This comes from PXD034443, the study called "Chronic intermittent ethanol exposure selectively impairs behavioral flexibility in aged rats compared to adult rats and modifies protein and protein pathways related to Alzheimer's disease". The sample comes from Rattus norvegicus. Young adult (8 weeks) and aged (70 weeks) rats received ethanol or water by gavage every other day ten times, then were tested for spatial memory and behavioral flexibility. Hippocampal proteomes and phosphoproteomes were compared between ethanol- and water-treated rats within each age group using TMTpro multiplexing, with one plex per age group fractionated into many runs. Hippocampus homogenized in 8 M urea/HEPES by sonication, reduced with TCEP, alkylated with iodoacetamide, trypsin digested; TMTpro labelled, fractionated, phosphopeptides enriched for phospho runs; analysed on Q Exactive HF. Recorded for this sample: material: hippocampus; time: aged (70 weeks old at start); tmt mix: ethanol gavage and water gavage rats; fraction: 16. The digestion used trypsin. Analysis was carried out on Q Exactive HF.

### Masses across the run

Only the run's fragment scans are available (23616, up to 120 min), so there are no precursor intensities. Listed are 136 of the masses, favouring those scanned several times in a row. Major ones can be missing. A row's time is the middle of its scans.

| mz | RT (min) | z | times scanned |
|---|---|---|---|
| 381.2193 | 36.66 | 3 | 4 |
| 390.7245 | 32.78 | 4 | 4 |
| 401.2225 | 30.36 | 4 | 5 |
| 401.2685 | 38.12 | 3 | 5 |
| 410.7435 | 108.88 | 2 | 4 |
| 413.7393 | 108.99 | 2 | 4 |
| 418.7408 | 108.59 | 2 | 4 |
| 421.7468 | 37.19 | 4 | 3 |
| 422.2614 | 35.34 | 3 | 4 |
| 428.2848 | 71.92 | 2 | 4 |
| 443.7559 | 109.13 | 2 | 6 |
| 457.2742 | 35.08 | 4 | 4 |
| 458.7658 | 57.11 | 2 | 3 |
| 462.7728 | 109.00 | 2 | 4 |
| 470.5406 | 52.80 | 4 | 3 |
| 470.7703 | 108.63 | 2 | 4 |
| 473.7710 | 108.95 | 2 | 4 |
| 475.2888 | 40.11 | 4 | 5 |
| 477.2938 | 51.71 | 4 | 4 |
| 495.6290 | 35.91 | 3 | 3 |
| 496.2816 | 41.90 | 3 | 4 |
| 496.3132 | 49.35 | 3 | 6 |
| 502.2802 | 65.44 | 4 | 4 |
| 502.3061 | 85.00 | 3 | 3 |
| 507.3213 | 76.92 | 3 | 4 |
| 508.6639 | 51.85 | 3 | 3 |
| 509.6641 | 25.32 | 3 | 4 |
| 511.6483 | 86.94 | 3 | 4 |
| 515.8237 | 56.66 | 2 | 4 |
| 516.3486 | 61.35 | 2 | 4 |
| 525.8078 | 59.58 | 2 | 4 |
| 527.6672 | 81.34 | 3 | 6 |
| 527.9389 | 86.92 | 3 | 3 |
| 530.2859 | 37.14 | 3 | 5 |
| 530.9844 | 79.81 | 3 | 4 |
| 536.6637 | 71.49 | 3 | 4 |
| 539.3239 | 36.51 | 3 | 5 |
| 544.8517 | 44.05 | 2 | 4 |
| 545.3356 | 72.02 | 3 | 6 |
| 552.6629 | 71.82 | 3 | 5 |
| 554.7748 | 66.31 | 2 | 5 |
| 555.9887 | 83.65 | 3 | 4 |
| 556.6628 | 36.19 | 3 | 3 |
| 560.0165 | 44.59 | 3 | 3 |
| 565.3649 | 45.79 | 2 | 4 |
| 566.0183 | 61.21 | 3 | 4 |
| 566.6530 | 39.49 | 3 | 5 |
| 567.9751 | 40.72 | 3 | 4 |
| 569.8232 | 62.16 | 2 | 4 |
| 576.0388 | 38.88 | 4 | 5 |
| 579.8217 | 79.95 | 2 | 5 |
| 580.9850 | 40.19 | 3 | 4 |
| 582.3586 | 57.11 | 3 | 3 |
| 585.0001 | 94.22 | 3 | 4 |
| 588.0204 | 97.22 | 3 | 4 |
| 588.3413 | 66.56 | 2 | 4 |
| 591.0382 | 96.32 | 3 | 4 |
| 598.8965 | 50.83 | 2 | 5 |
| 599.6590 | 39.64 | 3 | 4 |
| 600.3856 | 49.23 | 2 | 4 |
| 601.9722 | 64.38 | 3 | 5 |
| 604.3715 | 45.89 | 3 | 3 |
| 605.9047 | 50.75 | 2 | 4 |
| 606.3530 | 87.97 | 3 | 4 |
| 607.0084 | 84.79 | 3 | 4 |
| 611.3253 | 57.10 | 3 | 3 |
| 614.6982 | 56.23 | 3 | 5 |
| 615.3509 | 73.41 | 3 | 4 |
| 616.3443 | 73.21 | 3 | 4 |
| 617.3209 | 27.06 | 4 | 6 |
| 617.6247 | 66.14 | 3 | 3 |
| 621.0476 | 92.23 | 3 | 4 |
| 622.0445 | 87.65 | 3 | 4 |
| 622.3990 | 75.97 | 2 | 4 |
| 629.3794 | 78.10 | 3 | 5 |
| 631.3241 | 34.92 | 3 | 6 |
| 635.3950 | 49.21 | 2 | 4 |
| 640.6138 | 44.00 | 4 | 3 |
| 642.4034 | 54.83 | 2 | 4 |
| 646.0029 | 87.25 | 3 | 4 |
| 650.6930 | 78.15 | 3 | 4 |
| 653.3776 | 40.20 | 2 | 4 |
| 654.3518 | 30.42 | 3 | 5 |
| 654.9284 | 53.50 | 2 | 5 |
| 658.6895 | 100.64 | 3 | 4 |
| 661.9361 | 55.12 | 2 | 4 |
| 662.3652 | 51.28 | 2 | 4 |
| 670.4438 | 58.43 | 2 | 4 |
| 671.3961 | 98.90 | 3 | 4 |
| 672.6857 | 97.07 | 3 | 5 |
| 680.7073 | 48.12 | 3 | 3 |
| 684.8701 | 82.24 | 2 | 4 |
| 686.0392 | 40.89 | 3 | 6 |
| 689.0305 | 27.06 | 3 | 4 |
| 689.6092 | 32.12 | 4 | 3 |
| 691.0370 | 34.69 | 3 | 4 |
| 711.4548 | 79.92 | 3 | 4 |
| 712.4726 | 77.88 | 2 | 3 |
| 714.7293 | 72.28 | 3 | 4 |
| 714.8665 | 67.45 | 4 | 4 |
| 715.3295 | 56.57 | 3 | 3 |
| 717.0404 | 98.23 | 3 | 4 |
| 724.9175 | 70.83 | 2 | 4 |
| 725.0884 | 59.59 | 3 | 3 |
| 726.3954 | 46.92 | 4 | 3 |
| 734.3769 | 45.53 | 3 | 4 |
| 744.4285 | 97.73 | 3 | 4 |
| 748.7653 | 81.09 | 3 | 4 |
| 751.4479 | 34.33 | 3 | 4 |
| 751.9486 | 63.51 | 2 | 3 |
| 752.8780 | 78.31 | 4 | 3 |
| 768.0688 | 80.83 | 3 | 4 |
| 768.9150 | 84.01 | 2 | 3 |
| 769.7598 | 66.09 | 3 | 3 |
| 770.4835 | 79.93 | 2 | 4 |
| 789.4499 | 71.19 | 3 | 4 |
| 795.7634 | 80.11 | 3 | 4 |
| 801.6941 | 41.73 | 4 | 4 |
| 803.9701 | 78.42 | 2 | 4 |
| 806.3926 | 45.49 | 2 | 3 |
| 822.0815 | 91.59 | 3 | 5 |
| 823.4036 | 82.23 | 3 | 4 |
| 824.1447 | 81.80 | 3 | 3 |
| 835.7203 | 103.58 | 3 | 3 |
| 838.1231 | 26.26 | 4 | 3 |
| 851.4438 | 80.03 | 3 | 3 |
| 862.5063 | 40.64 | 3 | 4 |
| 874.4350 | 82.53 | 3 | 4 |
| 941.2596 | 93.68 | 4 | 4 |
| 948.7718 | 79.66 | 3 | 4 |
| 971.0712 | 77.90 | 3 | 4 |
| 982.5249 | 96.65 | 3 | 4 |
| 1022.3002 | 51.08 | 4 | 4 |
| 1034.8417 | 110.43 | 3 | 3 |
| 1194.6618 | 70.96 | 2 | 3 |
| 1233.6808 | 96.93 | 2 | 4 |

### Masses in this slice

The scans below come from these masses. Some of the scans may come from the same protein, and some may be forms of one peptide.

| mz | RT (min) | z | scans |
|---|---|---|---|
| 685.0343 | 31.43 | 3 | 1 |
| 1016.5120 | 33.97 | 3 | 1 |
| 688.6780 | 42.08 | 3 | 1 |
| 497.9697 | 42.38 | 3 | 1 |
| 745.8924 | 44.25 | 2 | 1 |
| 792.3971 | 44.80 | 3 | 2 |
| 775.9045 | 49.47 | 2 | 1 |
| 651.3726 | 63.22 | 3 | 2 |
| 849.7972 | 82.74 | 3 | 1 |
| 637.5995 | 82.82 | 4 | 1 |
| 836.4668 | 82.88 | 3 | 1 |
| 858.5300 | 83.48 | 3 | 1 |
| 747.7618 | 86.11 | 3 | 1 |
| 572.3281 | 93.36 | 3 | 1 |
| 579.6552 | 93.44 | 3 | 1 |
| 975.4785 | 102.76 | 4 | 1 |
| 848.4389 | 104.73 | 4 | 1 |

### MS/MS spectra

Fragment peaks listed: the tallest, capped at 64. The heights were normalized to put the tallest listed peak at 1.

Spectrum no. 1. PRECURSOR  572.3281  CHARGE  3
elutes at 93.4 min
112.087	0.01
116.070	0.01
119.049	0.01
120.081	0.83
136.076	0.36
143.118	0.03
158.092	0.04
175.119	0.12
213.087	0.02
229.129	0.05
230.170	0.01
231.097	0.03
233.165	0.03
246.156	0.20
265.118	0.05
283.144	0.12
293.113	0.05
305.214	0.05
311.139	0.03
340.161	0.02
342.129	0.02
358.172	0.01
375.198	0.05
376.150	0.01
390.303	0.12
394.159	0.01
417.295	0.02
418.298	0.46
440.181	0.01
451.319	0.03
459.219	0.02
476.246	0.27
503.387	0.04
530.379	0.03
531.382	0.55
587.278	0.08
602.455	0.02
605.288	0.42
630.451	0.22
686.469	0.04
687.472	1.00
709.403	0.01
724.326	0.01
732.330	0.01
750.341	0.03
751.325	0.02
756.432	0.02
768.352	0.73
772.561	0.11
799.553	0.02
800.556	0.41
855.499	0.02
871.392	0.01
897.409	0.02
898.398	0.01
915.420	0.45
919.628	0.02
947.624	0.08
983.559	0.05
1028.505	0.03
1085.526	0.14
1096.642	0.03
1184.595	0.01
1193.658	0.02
Fragment ions: 175.119 is y1; 246.156 is y2; 375.198 is y3; 476.246 is y4; 605.288 is y5; 768.352 is y6; 915.420 is y7; 1028.505 is y8; 1085.526 is y9; 1184.595 is y10; 418.298 is b1; 531.382 is b2; 630.451 is b3; 687.472 is b4; 800.556 is b5; 947.624 is b6; 158.092 is y1-NH3; 229.129 is y2-NH3; 358.172 is y3-NH3; 459.219 is y4-NH3; 587.278 is y5-H2O; 750.341 is y6-H2O; 751.325 is y6-NH3; 897.409 is y7-H2O; 898.398 is y7-NH3; 390.303 is a1; 503.387 is a2; 602.455 is a3; 772.561 is a5; 919.628 is a6; 213.087 is int. ET-H2O; 231.097 is int. ET; 265.118 is int. YE-CO; 283.144 is int. FY-CO; 293.113 is int. YE; 311.139 is int. FY; 376.150 is int. YET-H2O; 394.159 is int. YET; 440.181 is int. FYE; 112.087 is immonium R-NH3; 120.081 is immonium F; 136.076 is immonium Y; 305.214 is cleaved tag
Plausible peptides:
  [TMTpro]-IIVGLFYETEAR [99%]
Source protein: Gamma-aminobutyric acid type B receptor subunit 1 (Gabbr1, Q9Z0U4)

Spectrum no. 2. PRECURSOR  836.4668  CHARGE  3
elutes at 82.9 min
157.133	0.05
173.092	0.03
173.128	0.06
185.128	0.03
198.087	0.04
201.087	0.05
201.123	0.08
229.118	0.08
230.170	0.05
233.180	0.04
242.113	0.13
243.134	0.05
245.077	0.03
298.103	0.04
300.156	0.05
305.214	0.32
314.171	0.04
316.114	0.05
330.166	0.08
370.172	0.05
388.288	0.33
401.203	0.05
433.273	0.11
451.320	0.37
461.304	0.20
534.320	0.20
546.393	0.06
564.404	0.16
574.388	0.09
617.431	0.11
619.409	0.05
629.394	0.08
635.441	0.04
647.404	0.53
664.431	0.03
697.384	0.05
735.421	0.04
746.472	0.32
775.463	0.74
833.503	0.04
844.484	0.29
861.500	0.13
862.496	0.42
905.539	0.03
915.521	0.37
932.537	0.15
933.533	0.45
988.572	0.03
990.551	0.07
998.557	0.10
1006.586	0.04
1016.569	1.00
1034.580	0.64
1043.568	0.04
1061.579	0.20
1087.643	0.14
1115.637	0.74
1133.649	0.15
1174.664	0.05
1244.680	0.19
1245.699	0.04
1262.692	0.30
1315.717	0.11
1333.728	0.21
Fragment ions: 451.320 is y1; 564.404 is y2; 635.441 is y3; 746.472 is y4; 861.500 is y5; 932.537 is y6; 1061.579 is y7; 1174.664 is y8; 1245.699 is y9; 433.273 is b1; 534.320 is b2; 647.404 is b3; 775.463 is b4; 862.496 is b5; 933.533 is b6; 1034.580 is b7; 1133.649 is b8; 1262.692 is b9; 1333.728 is b10; 546.393 is y2-H2O; 617.431 is y3-H2O; 1043.568 is y7-H2O; 629.394 is b3-H2O; 844.484 is b5-H2O; 915.521 is b6-H2O; 1016.569 is b7-H2O; 1115.637 is b8-H2O; 1244.680 is b9-H2O; 1315.717 is b10-H2O; 619.409 is a3; 905.539 is a6; 1006.586 is a7; 157.133 is int. AI-CO; 173.092 is int. AT; 173.128 is int. TV-CO; 185.128 is int. AI; 201.087 is int. EA; 201.123 is int. TV; 229.118 is int. VE; 243.134 is int. IE; 298.103 is int. ADE[Dehydrated]; 300.156 is int. VEA; 314.171 is int. EAI; 316.114 is int. EAD; 330.166 is int. TVE; 401.203 is int. ATVE; 305.214 is cleaved tag
Plausible peptides:
  [TMTpro]-QTLQSATVEAIEADE[Dehydrated]AIK[TMTpro] [80%]
  [TMTpro]-QTLQSATVEAIEAD[Dehydrated]EAIK[TMTpro] [10%]
Source protein: Protein phosphatase 3 catalytic subunit alpha (Ppp3ca, P63329)

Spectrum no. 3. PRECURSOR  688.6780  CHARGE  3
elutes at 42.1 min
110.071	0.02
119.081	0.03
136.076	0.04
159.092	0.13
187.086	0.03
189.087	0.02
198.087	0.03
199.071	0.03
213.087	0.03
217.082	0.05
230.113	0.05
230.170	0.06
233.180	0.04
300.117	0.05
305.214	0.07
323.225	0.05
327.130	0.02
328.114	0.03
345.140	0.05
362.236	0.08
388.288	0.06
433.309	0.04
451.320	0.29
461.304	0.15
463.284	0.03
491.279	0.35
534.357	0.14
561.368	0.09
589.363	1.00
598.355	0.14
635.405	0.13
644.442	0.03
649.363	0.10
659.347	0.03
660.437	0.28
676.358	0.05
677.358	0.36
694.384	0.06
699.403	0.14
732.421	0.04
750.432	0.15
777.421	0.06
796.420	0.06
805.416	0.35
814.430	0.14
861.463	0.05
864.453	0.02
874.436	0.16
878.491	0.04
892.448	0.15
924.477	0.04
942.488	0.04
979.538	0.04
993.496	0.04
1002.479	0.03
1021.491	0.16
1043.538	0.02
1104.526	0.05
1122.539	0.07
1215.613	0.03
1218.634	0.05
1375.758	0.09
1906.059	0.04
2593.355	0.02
Fragment ions: 451.320 is y1; 598.355 is y2; 699.403 is y3; 814.430 is y4; 942.488 is y5; 1043.538 is y6; 362.236 is b1; 491.279 is b2; 677.358 is b3; 805.416 is b4; 892.448 is b5; 1021.491 is b6; 1122.539 is b7; 433.309 is y1-H2O; 534.357 is y2-CH4SO; 635.405 is y3-CH4SO; 750.432 is y4-CH4SO; 796.420 is y4-H2O; 878.491 is y5-CH4SO; 924.477 is y5-H2O; 979.538 is y6-CH4SO; 659.347 is b3-H2O; 874.436 is b5-H2O; 1104.526 is b7-H2O; 463.284 is a2; 649.363 is a3; 777.421 is a4; 864.453 is a5; 993.496 is a6; 189.087 is int. SE-CO; 199.071 is int. SE-H2O; 217.082 is int. SE; 230.113 is int. TQ; 327.130 is int. QSE-H2O; 345.140 is int. QSE; 159.092 is immonium W; 305.214 is cleaved tag
Plausible peptides:
  [TMTpro]-GEWQSETQDTM[Oxidation]K[TMTpro] [99%]
Source protein: Gamma-aminobutyric acid type B receptor subunit 1 (Gabbr1, Q9Z0U4)

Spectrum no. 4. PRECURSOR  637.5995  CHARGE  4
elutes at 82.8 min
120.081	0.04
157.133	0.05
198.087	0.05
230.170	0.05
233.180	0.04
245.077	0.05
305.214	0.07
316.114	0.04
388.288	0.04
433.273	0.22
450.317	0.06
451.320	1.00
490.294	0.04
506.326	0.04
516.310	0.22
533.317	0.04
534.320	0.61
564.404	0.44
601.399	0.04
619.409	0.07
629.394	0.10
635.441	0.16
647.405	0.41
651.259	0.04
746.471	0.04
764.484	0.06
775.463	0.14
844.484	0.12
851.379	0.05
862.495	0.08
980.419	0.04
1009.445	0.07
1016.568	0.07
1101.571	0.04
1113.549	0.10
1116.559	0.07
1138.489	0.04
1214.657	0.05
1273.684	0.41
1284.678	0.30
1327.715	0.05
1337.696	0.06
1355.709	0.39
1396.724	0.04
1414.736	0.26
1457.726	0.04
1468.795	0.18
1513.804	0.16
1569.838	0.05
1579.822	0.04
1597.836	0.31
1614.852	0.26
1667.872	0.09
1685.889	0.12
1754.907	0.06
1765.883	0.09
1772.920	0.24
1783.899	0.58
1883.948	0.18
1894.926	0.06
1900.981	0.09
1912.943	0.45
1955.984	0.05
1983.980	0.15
Fragment ions: 451.320 is y1; 564.404 is y2; 635.441 is y3; 764.484 is y4; 1414.736 is y10; 1513.804 is y11; 1614.852 is y12; 1685.889 is y13; 1772.920 is y14; 1900.981 is y15; 433.273 is b1; 534.320 is b2; 647.405 is b3; 775.463 is b4; 862.495 is b5; 1284.678 is b9; 1355.709 is b10; 1468.795 is b11; 1597.836 is b12; 1783.899 is b14; 1912.943 is b15; 1983.980 is b16; 746.471 is y4-H2O; 1396.724 is y10-H2O; 1667.872 is y13-H2O; 1754.907 is y14-H2O; 1883.948 is y15-NH3; 516.310 is b2-H2O; 629.394 is b3-H2O; 844.484 is b5-H2O; 1016.568 is b7-H2O; 1337.696 is b10-H2O; 1579.822 is b12-H2O; 1765.883 is b14-H2O; 1894.926 is b15-H2O; 506.326 is a2; 619.409 is a3; 1327.715 is a10; 1569.838 is a12; 1955.984 is a16; 245.077 is int. DE; 316.114 is int. EAD; 305.214 is cleaved tag
Plausible peptides:
  [TMTpro]-QTLQSATVEAIEADEAIK[TMTpro] plus a sodium ion in place of a proton (+21.982 Da), site not determined [90%]
Source protein: Protein phosphatase 3 catalytic subunit alpha (Ppp3ca, P63329)

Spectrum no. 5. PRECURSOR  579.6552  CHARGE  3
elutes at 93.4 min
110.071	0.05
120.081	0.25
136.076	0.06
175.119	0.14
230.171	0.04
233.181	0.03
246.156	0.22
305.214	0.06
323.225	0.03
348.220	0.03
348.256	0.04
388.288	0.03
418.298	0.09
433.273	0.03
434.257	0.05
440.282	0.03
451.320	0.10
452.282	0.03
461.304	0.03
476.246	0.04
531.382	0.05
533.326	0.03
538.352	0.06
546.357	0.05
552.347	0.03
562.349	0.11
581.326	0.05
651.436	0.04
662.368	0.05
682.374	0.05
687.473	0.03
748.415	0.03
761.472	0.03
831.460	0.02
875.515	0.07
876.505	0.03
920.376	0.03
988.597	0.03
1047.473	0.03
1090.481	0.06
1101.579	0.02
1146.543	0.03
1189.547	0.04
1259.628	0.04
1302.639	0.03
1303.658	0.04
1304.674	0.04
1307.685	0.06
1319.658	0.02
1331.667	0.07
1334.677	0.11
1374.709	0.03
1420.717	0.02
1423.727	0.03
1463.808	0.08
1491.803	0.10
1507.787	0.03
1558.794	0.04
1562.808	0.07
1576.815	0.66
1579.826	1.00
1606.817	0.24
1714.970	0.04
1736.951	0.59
Against scan 1, the neutral mass is about 21.98 Da heavier. The peaks in common include that scan's b1, b2, b4, y1, y2 and y4.
Fragment ions: 175.119 is y1; 246.156 is y2; 476.246 is y4; 1319.658 is y11; 418.298 is b1; 531.382 is b2; 687.473 is b4; 1491.803 is b10; 920.376 is y7-NH3; 1090.481 is y9-NH3; 1189.547 is y10-NH3; 1302.639 is y11-NH3; 1463.808 is a10; 1736.951 is parent; 120.081 is immonium F; 136.076 is immonium Y; 305.214 is cleaved tag
Plausible peptides:
  [TMTpro]-IIVGLFYETEAR + a sodium ion in place of a proton (+21.982 Da) (site open) [90%]
Source protein: Gamma-aminobutyric acid type B receptor subunit 1 (Gabbr1, Q9Z0U4)

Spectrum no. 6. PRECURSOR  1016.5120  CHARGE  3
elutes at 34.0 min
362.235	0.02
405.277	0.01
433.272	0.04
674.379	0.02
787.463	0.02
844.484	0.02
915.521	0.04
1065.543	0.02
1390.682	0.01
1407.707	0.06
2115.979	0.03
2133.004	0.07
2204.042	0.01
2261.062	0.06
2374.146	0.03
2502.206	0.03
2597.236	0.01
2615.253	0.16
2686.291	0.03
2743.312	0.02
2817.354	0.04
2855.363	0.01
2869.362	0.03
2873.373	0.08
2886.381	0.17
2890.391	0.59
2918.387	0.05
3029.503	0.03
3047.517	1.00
Fragment ions: 1065.543 is y13; 1407.707 is y16; 2133.004 is y25; 2204.042 is y26; 2261.062 is y27; 2374.146 is y28; 2502.206 is y30; 2615.253 is y31; 2686.291 is y32; 362.235 is b1; 433.272 is b2; 674.379 is b5; 787.463 is b6; 844.484 is b7; 915.521 is b8; 1390.682 is y16-NH3; 2115.979 is y25-NH3; 2597.236 is y31-H2O; 405.277 is a2; 3047.517 is parent
Plausible peptides:
  [TMTpro]-GAP[Oxidation]GAIGAP[Oxidation]GPAGASGDRGEAGAAGPSGPAGPR [35%]
Source protein: Collagen alpha-2(I) chain (Col1a2, P02466), if the peptide is right

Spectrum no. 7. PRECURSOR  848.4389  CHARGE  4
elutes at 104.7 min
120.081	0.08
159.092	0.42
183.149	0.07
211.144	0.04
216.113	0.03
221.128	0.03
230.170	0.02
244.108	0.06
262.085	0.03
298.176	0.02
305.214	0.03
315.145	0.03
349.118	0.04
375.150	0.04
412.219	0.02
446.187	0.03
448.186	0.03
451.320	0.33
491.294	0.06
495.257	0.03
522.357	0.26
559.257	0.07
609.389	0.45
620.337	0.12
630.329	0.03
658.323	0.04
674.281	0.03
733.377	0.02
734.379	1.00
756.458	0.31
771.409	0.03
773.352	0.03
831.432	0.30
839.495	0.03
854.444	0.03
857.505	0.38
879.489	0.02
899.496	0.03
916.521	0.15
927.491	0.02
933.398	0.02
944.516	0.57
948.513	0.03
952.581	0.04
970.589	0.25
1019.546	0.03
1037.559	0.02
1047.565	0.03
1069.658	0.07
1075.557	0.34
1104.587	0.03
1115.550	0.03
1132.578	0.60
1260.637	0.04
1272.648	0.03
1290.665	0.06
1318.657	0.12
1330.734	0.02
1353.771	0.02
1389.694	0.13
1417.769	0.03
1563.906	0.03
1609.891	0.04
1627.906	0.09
Fragment ions: 451.320 is y1; 522.357 is y2; 609.389 is y3; 756.458 is y4; 857.505 is y5; 970.589 is y6; 1069.658 is y7; 1330.734 is y9; 1417.769 is y10; 1627.906 is y12; 491.294 is b1; 620.337 is b2; 734.379 is b3; 831.432 is b4; 944.516 is b5; 1075.557 is b6; 1132.578 is b7; 1318.657 is b8; 1389.694 is b9; 839.495 is y5-H2O; 952.581 is y6-H2O; 1353.771 is y10-CH4SO; 1563.906 is y12-CH4SO; 1609.891 is y12-H2O; 927.491 is b5-NH3; 1115.550 is b7-NH3; 916.521 is a5; 1047.565 is a6; 1104.587 is a7; 1290.665 is a8; 183.149 is int. PL-CO; 211.144 is int. PL; 216.113 is int. GW-CO; 244.108 is int. GW; 262.085 is int. NM[Oxidation]; 298.176 is int. PLS; 315.145 is int. GWA; 349.118 is int. SNM[Oxidation]; 375.150 is int. MGW; 412.219 is int. PLSN; 446.187 is int. MGWA; 448.186 is int. SNM[Oxidation]V; 559.257 is int. PLSNM[Oxidation]; 658.323 is int. PLSNM[Oxidation]V; 120.081 is immonium F; 159.092 is immonium W; 305.214 is cleaved tag
Plausible peptides:
  [TMTpro]-WENPLMGWASTADPLSNM[Oxidation]VLTFSAK[TMTpro] [99%]
Source protein: NADH dehydrogenase [ubiquinone] iron-sulfur protein 4, mitochondrial (Ndufs4, Q5XIF3)

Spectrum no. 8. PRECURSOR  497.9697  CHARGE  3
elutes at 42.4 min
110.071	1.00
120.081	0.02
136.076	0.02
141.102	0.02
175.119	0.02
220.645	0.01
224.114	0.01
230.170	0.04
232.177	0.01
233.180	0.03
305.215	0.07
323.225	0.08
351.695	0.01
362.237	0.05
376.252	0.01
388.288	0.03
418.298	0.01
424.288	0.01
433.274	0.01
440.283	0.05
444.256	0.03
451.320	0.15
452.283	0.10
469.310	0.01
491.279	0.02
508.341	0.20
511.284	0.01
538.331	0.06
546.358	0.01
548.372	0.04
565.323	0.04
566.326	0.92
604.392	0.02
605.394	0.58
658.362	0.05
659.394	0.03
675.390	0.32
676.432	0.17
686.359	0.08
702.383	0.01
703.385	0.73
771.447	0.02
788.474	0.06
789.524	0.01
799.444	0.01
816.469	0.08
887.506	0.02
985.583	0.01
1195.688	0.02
Fragment ions: 451.320 is y1; 508.341 is y2; 605.394 is y3; 676.432 is y4; 452.283 is b1; 566.326 is b2; 703.385 is b3; 816.469 is b4; 887.506 is b5; 444.256 is b5++; 686.359 is b3-NH3; 799.444 is b4-NH3; 424.288 is a1; 538.331 is a2; 675.390 is a3; 788.474 is a4; 110.071 is immonium H; 120.081 is immonium F; 305.215 is cleaved tag
Plausible peptides:
  [TMTpro]-FNHLAPGK[TMTpro] [99%]
Source protein: E3 ubiquitin-protein ligase HERC2 (Herc2, A0A0G2JUC9)

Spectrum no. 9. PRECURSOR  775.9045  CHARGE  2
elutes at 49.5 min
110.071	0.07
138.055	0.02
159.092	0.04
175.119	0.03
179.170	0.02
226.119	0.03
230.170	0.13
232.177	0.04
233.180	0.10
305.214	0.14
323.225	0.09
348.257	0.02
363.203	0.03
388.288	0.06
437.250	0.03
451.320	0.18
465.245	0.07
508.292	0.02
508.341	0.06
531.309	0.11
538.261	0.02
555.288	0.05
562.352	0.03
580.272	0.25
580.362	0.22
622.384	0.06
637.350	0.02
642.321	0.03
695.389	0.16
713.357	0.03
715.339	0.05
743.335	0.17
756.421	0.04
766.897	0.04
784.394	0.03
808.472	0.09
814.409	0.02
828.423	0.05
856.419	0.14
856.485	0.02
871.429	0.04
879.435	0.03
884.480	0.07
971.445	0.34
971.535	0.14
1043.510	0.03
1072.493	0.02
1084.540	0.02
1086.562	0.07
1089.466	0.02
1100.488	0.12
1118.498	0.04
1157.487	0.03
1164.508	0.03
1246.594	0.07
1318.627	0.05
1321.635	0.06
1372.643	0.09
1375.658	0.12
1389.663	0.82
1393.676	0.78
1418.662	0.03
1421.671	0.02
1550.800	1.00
Fragment ions: 451.320 is y1; 580.362 is y2; 695.389 is y3; 808.472 is y4; 971.535 is y5; 1086.562 is y6; 465.245 is b1; 580.272 is b2; 743.335 is b3; 856.419 is b4; 971.445 is b5; 1100.488 is b6; 562.352 is y2-H2O; 437.250 is a1; 715.339 is a3; 828.423 is a4; 1072.493 is a6; 766.897 is parent-H2O++; 1550.800 is parent; 305.214 is cleaved tag
Plausible peptides:
  [TMTpro]-C[Carbamidomethyl]DYLDEK[TMTpro] [99%]
Source protein: Adenylate cyclase type 3 (Adcy3, P21932)

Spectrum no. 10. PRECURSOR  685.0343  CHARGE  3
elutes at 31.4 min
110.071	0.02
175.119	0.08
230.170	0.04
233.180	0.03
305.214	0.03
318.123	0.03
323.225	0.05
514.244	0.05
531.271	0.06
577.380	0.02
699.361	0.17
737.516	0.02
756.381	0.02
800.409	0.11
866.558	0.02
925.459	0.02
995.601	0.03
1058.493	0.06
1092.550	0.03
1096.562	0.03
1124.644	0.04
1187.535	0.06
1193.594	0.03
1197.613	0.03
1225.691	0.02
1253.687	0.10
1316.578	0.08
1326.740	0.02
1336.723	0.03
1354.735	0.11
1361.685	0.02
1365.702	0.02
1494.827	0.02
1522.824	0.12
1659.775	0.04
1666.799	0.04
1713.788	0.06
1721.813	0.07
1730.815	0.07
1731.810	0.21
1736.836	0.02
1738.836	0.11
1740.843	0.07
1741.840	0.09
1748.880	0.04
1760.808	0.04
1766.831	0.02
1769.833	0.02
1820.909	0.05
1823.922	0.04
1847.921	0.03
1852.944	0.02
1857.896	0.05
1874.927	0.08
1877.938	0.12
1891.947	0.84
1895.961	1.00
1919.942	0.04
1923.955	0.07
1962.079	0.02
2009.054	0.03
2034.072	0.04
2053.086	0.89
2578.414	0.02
Fragment ions: 175.119 is y1; 531.271 is y4; 699.361 is y6; 800.409 is y7; 1058.493 is y9; 1187.535 is y10; 1316.578 is y11; 737.516 is b1; 866.558 is b2; 995.601 is b3; 1124.644 is b4; 1253.687 is b5; 1354.735 is b6; 1522.824 is b8; 318.123 is y2-NH3; 514.244 is y4-NH3; 1336.723 is b6-H2O; 1225.691 is a5; 1326.740 is a6; 1494.827 is a8; 2053.086 is parent; 305.214 is cleaved tag
Plausible peptides:
  [TMTpro]-K[TMTpro]EEEETPAPVC[Carbamidomethyl]R [99%]
Source protein: E3 ubiquitin-protein ligase HERC2 (Herc2, A0A0G2JUC9)

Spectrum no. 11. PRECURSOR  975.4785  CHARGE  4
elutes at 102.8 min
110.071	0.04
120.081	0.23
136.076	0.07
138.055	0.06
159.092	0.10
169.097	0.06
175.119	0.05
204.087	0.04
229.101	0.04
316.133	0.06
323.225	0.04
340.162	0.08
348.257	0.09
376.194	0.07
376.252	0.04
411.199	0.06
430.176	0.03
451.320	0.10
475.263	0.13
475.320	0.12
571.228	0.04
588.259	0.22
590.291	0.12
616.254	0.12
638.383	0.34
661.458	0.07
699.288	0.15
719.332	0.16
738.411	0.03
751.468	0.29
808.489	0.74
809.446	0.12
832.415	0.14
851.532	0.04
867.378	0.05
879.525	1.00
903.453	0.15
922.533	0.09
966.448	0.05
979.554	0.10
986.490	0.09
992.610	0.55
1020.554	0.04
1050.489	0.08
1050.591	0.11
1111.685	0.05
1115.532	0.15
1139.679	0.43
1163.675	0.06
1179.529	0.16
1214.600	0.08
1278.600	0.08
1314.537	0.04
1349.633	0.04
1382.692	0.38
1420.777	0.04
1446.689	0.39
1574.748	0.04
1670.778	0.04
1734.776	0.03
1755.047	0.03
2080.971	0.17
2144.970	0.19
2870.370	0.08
Fragment ions: 175.119 is y1; 376.194 is y3; 475.263 is y4; 590.291 is y5; 719.332 is y6; 832.415 is y7; 903.453 is y8; 1050.489 is y9; 1179.529 is y10; 1278.600 is y11; 1349.633 is y12; 1446.689 is y13; 1574.748 is y14; 1734.776 is y15; 2144.970 is y20; 376.252 is b1; 475.320 is b2; 638.383 is b3; 751.468 is b4; 808.489 is b5; 879.525 is b6; 992.610 is b7; 1139.679 is b8; 986.490 is y9-CH4SO; 1115.532 is y10-CH4SO; 1214.600 is y11-CH4SO; 1382.692 is y13-CH4SO; 1670.778 is y15-CH4SO; 2080.971 is y20-CH4SO; 348.257 is a1; 851.532 is a6; 1111.685 is a8; 169.097 is int. PA; 229.101 is int. PM; 316.133 is int. PMS; 340.162 is int. PGGQ; 411.199 is int. PGGQA; 430.176 is int. PMSGG; 571.228 is int. PGGQAC[Carbamidomethyl]; 616.254 is int. PMSGGW; 120.081 is immonium F; 136.076 is immonium Y; 159.092 is immonium W
Plausible peptides:
  [TMTpro]-AVYIGALFPMSGGWPGGQAC[Carbamidomethyl]QPAVEM[Oxidation]ALEDVNSR [99%]
Source protein: Gamma-aminobutyric acid type B receptor subunit 1 (Gabbr1, Q9Z0U4)

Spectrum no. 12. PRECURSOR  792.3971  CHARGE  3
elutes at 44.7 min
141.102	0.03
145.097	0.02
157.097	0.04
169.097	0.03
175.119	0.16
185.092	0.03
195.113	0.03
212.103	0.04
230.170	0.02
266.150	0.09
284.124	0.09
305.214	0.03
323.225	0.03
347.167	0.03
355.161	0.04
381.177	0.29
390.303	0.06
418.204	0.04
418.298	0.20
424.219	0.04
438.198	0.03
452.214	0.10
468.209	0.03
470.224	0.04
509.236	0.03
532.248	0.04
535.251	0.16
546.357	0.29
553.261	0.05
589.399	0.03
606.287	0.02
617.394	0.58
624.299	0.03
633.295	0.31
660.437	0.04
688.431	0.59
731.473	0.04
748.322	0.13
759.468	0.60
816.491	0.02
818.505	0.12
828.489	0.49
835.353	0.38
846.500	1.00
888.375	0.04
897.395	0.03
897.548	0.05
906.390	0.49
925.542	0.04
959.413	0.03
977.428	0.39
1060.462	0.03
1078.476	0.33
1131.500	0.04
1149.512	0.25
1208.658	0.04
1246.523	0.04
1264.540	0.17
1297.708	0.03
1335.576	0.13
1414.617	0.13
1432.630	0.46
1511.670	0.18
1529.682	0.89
Fragment ions: 175.119 is y1; 347.167 is y3; 418.204 is y4; 532.248 is y5; 633.295 is y6; 748.322 is y7; 835.353 is y8; 906.390 is y9; 977.428 is y10; 1078.476 is y11; 1149.512 is y12; 1264.540 is y13; 1335.576 is y14; 1432.630 is y15; 1529.682 is y16; 418.298 is b1; 546.357 is b2; 617.394 is b3; 688.431 is b4; 759.468 is b5; 846.500 is b6; 1297.708 is b11; 888.375 is y9-H2O; 959.413 is y10-H2O; 1060.462 is y11-H2O; 1131.500 is y12-H2O; 1246.523 is y13-H2O; 1414.617 is y15-H2O; 1511.670 is y16-H2O; 828.489 is b6-H2O; 925.542 is b7-H2O; 1208.658 is b10-H2O; 390.303 is a1; 589.399 is a3; 660.437 is a4; 731.473 is a5; 818.505 is a6; 141.102 is int. PA-CO; 157.097 is int. SP-CO; 169.097 is int. PA; 185.092 is int. SP; 195.113 is int. PP; 266.150 is int. PPA; 284.124 is int. PAN[Deamidated]; 355.161 is int. PAN[Deamidated]A; 381.177 is int. PPAN[Deamidated]; 452.214 is int. PPAN[Deamidated]A; 553.261 is int. PPAN[Deamidated]AT; 305.214 is cleaved tag
Plausible peptides:
  [TMTpro]-IQAAASPPAN[Deamidated]ATAASDTNAGDR [99%]
Source protein: Glycogen synthase kinase-3 beta (Gsk3b, P18266)

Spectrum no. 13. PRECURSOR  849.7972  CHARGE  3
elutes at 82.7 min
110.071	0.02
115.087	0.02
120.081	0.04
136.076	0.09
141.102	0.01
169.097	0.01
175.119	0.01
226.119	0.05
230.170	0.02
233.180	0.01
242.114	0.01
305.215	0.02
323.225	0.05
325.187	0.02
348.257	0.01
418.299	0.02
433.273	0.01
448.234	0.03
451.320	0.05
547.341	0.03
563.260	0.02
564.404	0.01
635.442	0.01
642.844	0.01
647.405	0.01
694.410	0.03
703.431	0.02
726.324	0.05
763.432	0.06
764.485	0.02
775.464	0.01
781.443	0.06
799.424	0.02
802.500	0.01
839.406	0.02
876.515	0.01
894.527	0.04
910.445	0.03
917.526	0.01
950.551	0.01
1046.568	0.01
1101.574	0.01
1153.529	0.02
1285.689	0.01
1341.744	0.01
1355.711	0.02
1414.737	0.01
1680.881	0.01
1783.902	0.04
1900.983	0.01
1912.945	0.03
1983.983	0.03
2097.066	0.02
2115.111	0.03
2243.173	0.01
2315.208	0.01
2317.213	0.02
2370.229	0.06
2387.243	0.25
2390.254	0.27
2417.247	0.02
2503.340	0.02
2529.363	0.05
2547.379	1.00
Fragment ions: 451.320 is y1; 564.404 is y2; 635.442 is y3; 764.485 is y4; 950.551 is y6; 1414.737 is y10; 1900.983 is y15; 2115.111 is y17; 433.273 is b1; 647.405 is b3; 775.464 is b4; 1355.711 is b10; 1783.902 is b14; 1912.945 is b15; 1983.983 is b16; 2097.066 is b17; 799.424 is y12-NH3++; 2547.379 is parent; 305.215 is cleaved tag
Plausible peptides:
  [TMTpro]-QTLQSATVEAIEADEAIK[TMTpro] and a sodium ion in place of a proton (+21.982 Da), position not fixed by the fragments [40%]
Source protein: Protein phosphatase 3 catalytic subunit alpha (Ppp3ca, P63329), if the peptide is right

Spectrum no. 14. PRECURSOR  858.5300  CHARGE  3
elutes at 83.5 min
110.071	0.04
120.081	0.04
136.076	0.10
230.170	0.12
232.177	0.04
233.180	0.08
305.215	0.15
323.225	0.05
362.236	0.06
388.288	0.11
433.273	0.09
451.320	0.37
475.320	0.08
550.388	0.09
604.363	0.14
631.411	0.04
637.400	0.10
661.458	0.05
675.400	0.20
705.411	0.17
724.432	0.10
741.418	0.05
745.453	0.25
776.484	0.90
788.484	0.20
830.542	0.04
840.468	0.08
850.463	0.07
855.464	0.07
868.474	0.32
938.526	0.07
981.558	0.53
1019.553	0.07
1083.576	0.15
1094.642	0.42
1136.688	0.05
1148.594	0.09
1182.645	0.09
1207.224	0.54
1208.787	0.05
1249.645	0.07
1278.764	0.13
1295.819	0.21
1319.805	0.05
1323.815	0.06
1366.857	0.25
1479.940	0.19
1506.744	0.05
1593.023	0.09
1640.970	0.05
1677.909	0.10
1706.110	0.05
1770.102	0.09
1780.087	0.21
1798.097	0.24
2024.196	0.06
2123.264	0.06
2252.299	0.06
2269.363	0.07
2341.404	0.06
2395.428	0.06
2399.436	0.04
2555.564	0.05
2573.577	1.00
Fragment ions: 451.320 is y1; 550.388 is y2; 776.484 is y4; 1208.787 is y5; 1295.819 is y6; 1366.857 is y7; 1479.940 is y8; 1593.023 is y9; 1706.110 is y10; 362.236 is b1; 475.320 is b2; 604.363 is b3; 705.411 is b4; 868.474 is b5; 981.558 is b6; 1094.642 is b7; 1278.764 is b9; 1798.097 is b11; 2024.196 is b13; 2123.264 is b14; 850.463 is b5-H2O; 1780.087 is b11-H2O; 1770.102 is a11; 2573.577 is parent; 136.076 is immonium Y; 305.215 is cleaved tag
Plausible peptides:
  [TMTpro]-GIETYLIIASK[TMTpro]PEVK[TMTpro] [99%]
Source protein: Adenylate cyclase type 3 (Adcy3, P21932)

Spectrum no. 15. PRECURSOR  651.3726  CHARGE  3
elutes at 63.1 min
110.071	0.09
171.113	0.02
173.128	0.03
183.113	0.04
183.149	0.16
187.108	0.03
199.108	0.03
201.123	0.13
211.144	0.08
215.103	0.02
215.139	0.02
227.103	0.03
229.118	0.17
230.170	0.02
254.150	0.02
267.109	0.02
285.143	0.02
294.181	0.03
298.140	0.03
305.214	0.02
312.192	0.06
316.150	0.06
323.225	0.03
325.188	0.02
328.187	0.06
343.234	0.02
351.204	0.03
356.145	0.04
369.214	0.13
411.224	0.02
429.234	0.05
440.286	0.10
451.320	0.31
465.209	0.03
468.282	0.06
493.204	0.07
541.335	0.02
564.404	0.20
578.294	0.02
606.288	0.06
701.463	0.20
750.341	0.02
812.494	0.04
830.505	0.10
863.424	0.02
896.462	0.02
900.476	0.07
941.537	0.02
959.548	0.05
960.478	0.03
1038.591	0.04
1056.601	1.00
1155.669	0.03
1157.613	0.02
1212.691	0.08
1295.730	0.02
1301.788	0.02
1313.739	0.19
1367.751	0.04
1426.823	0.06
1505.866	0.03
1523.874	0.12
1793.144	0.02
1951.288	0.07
Fragment ions: 451.320 is y1; 564.404 is y2; 701.463 is y3; 830.505 is y4; 959.548 is y5; 1056.601 is y6; 1155.669 is y7; 1212.691 is y8; 1313.739 is y9; 1426.823 is y10; 1523.874 is y11; 229.118 is b2; 328.187 is b3; 429.234 is b4; 812.494 is y4-H2O; 941.537 is y5-H2O; 1038.591 is y6-H2O; 1295.730 is y9-H2O; 1505.866 is y11-H2O; 411.224 is b4-H2O; 201.123 is a2; 171.113 is int. TP-CO; 183.149 is int. PL-CO; 187.108 is int. DV-CO; 199.108 is int. TP; 211.144 is int. PL; 215.103 is int. DV; 215.139 is int. LT; 227.103 is int. PE; 254.150 is int. GVP; 267.109 is int. EH; 294.181 is int. TPL-H2O; 298.140 is int. DVT-H2O; 312.192 is int. TPL; 316.150 is int. DVT; 356.145 is int. PEE; 369.214 is int. PLTG; 468.282 is int. PLTGV; 493.204 is int. PEEH; 606.288 is int. PEEHI; 110.071 is immonium H; 305.214 is cleaved tag
Plausible peptides:
  LDVTPLTGVPEEHIK[TMTpro] [99%]
Source protein: NADH dehydrogenase [ubiquinone] iron-sulfur protein 4, mitochondrial (Ndufs4, Q5XIF3)

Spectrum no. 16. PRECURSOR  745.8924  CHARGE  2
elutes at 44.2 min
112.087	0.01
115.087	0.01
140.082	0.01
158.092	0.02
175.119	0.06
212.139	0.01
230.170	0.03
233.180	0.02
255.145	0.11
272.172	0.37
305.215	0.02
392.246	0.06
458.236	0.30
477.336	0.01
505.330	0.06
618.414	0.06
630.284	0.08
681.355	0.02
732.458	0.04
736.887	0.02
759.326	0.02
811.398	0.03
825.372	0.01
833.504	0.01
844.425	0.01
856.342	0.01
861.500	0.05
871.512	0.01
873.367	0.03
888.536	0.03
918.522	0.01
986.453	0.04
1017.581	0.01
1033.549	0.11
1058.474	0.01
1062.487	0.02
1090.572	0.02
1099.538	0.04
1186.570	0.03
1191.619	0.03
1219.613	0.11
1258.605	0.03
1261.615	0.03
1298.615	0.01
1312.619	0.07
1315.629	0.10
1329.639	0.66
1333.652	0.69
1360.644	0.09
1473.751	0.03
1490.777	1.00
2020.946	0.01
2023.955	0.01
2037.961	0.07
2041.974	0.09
Fragment ions: 175.119 is y1; 272.172 is y2; 458.236 is y4; 630.284 is y6; 759.326 is y7; 873.367 is y8; 986.453 is y9; 1099.538 is y10; 392.246 is b1; 505.330 is b2; 618.414 is b3; 732.458 is b4; 861.500 is b5; 918.522 is b6; 1033.549 is b7; 1090.572 is b8; 1219.613 is b9; 158.092 is y1-NH3; 255.145 is y2-NH3; 856.342 is y8-NH3; 477.336 is a2; 833.504 is a5; 1191.619 is a9; 736.887 is parent-H2O++; 1490.777 is parent; 112.087 is immonium R-NH3; 305.215 is cleaved tag
Plausible peptides:
  [TMTpro]-SLLNEGDGEPR [99%]
Source protein: Damage-control phosphatase ARMT1 (Armt1, Q6AYT5)

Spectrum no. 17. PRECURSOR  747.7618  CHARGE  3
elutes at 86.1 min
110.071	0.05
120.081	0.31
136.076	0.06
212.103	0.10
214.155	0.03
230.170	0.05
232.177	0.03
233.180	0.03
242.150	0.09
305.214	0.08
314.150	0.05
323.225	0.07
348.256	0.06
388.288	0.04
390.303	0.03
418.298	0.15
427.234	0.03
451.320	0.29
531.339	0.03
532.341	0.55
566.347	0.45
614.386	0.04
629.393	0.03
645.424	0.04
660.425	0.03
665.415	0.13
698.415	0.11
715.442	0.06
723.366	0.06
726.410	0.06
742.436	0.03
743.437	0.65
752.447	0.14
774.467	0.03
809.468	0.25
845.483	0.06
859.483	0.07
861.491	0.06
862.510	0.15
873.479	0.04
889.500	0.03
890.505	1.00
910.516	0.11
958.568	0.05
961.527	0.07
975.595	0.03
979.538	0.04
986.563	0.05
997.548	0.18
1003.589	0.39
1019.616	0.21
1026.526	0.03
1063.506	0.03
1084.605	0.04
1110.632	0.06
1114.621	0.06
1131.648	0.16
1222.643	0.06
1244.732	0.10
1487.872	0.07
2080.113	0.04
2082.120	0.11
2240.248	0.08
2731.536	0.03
Fragment ions: 451.320 is y1; 566.347 is y2; 665.415 is y3; 752.447 is y4; 809.468 is y5; 910.516 is y6; 997.548 is y7; 1110.632 is y8; 418.298 is b1; 532.341 is b2; 629.393 is b3; 743.437 is b4; 890.505 is b5; 1003.589 is b6; 1131.648 is b7; 1244.732 is b8; 979.538 is y7-H2O; 726.410 is b4-NH3; 873.479 is b5-NH3; 986.563 is b6-NH3; 1114.621 is b7-NH3; 390.303 is a1; 715.442 is a4; 862.510 is a5; 975.595 is a6; 212.103 is int. NP; 214.155 is int. LQ-CO; 242.150 is int. LQ; 120.081 is immonium F; 305.214 is cleaved tag
Plausible peptides:
  [TMTpro]-LNPNFLQLSTGSVDK[TMTpro] [99%]
Source protein: CCR4-NOT transcription complex, subunit 4 (Cnot4, A0ABZ3NNF0)

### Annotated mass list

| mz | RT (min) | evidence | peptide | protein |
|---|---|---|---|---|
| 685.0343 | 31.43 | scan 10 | [TMTpro]-K[TMTpro]EEEETPAPVC[Carbamidomethyl]R | Herc2 |
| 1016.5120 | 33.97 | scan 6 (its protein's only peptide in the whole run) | [TMTpro]-GAP[Oxidation]GAIGAP[Oxidation]GPAGASGDRGEAGAAGPSGPAGPR (only a guess) | Col1a2, if the peptide is right (rests on one peptide) |
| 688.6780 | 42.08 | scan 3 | [TMTpro]-GEWQSETQDTM[Oxidation]K[TMTpro] | Gabbr1 |
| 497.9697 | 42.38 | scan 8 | [TMTpro]-FNHLAPGK[TMTpro] | Herc2 |
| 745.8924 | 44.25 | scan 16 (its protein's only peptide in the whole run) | [TMTpro]-SLLNEGDGEPR | Armt1 (rests on one peptide) |
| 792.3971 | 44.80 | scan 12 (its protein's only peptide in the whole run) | [TMTpro]-IQAAASPPAN[Deamidated]ATAASDTNAGDR | Gsk3b (rests on one peptide) |
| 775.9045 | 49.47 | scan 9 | [TMTpro]-C[Carbamidomethyl]DYLDEK[TMTpro] | Adcy3 |
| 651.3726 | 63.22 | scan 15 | LDVTPLTGVPEEHIK[TMTpro] | Ndufs4 |
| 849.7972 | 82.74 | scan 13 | [TMTpro]-QTLQSATVEAIEADEAIK[TMTpro], carrying a sodium ion in place of a proton (+21.982 Da) at an undetermined site (only a guess) | Ppp3ca, if the peptide is right |
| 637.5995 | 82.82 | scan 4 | [TMTpro]-QTLQSATVEAIEADEAIK[TMTpro] + a sodium ion in place of a proton (+21.982 Da) (site open) | Ppp3ca |
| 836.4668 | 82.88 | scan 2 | [TMTpro]-QTLQSATVEAIEADE[Dehydrated]AIK[TMTpro] (site uncertain) | Ppp3ca |
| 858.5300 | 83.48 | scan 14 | [TMTpro]-GIETYLIIASK[TMTpro]PEVK[TMTpro] | Adcy3 |
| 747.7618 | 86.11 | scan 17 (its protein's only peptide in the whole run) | [TMTpro]-LNPNFLQLSTGSVDK[TMTpro] | Cnot4 (rests on one peptide) |
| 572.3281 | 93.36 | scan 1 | [TMTpro]-IIVGLFYETEAR | Gabbr1 |
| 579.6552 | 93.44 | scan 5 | [TMTpro]-IIVGLFYETEAR with a sodium ion in place of a proton (+21.982 Da) (unlocalised) | Gabbr1 |
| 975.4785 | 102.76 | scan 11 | [TMTpro]-AVYIGALFPMSGGWPGGQAC[Carbamidomethyl]QPAVEM[Oxidation]ALEDVNSR | Gabbr1 |
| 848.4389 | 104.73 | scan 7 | [TMTpro]-WENPLMGWASTADPLSNM[Oxidation]VLTFSAK[TMTpro] | Ndufs4 |

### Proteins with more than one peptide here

- Scans 1, 3, 5 and 11: 3 peptides of Gamma-aminobutyric acid type B receptor subunit 1 (Gabbr1, Q9Z0U4). These scans cover residues 168-201, 360-371 and 863-874 of its 960 residues.
- Scans 7 and 15: 2 peptides of NADH dehydrogenase [ubiquinone] iron-sulfur protein 4, mitochondrial (Ndufs4, Q5XIF3). These scans cover residues 59-73 and 107-131 of its 175 residues.
- Scans 8 and 10: 2 peptides of E3 ubiquitin-protein ligase HERC2 (Herc2, A0A0G2JUC9). These scans cover residues 83-94 and 1172-1179 of its 4836 residues.
- Scans 9 and 14: 2 peptides of Adenylate cyclase type 3 (Adcy3, P21932). These scans cover residues 479-500 of its 1144 residues.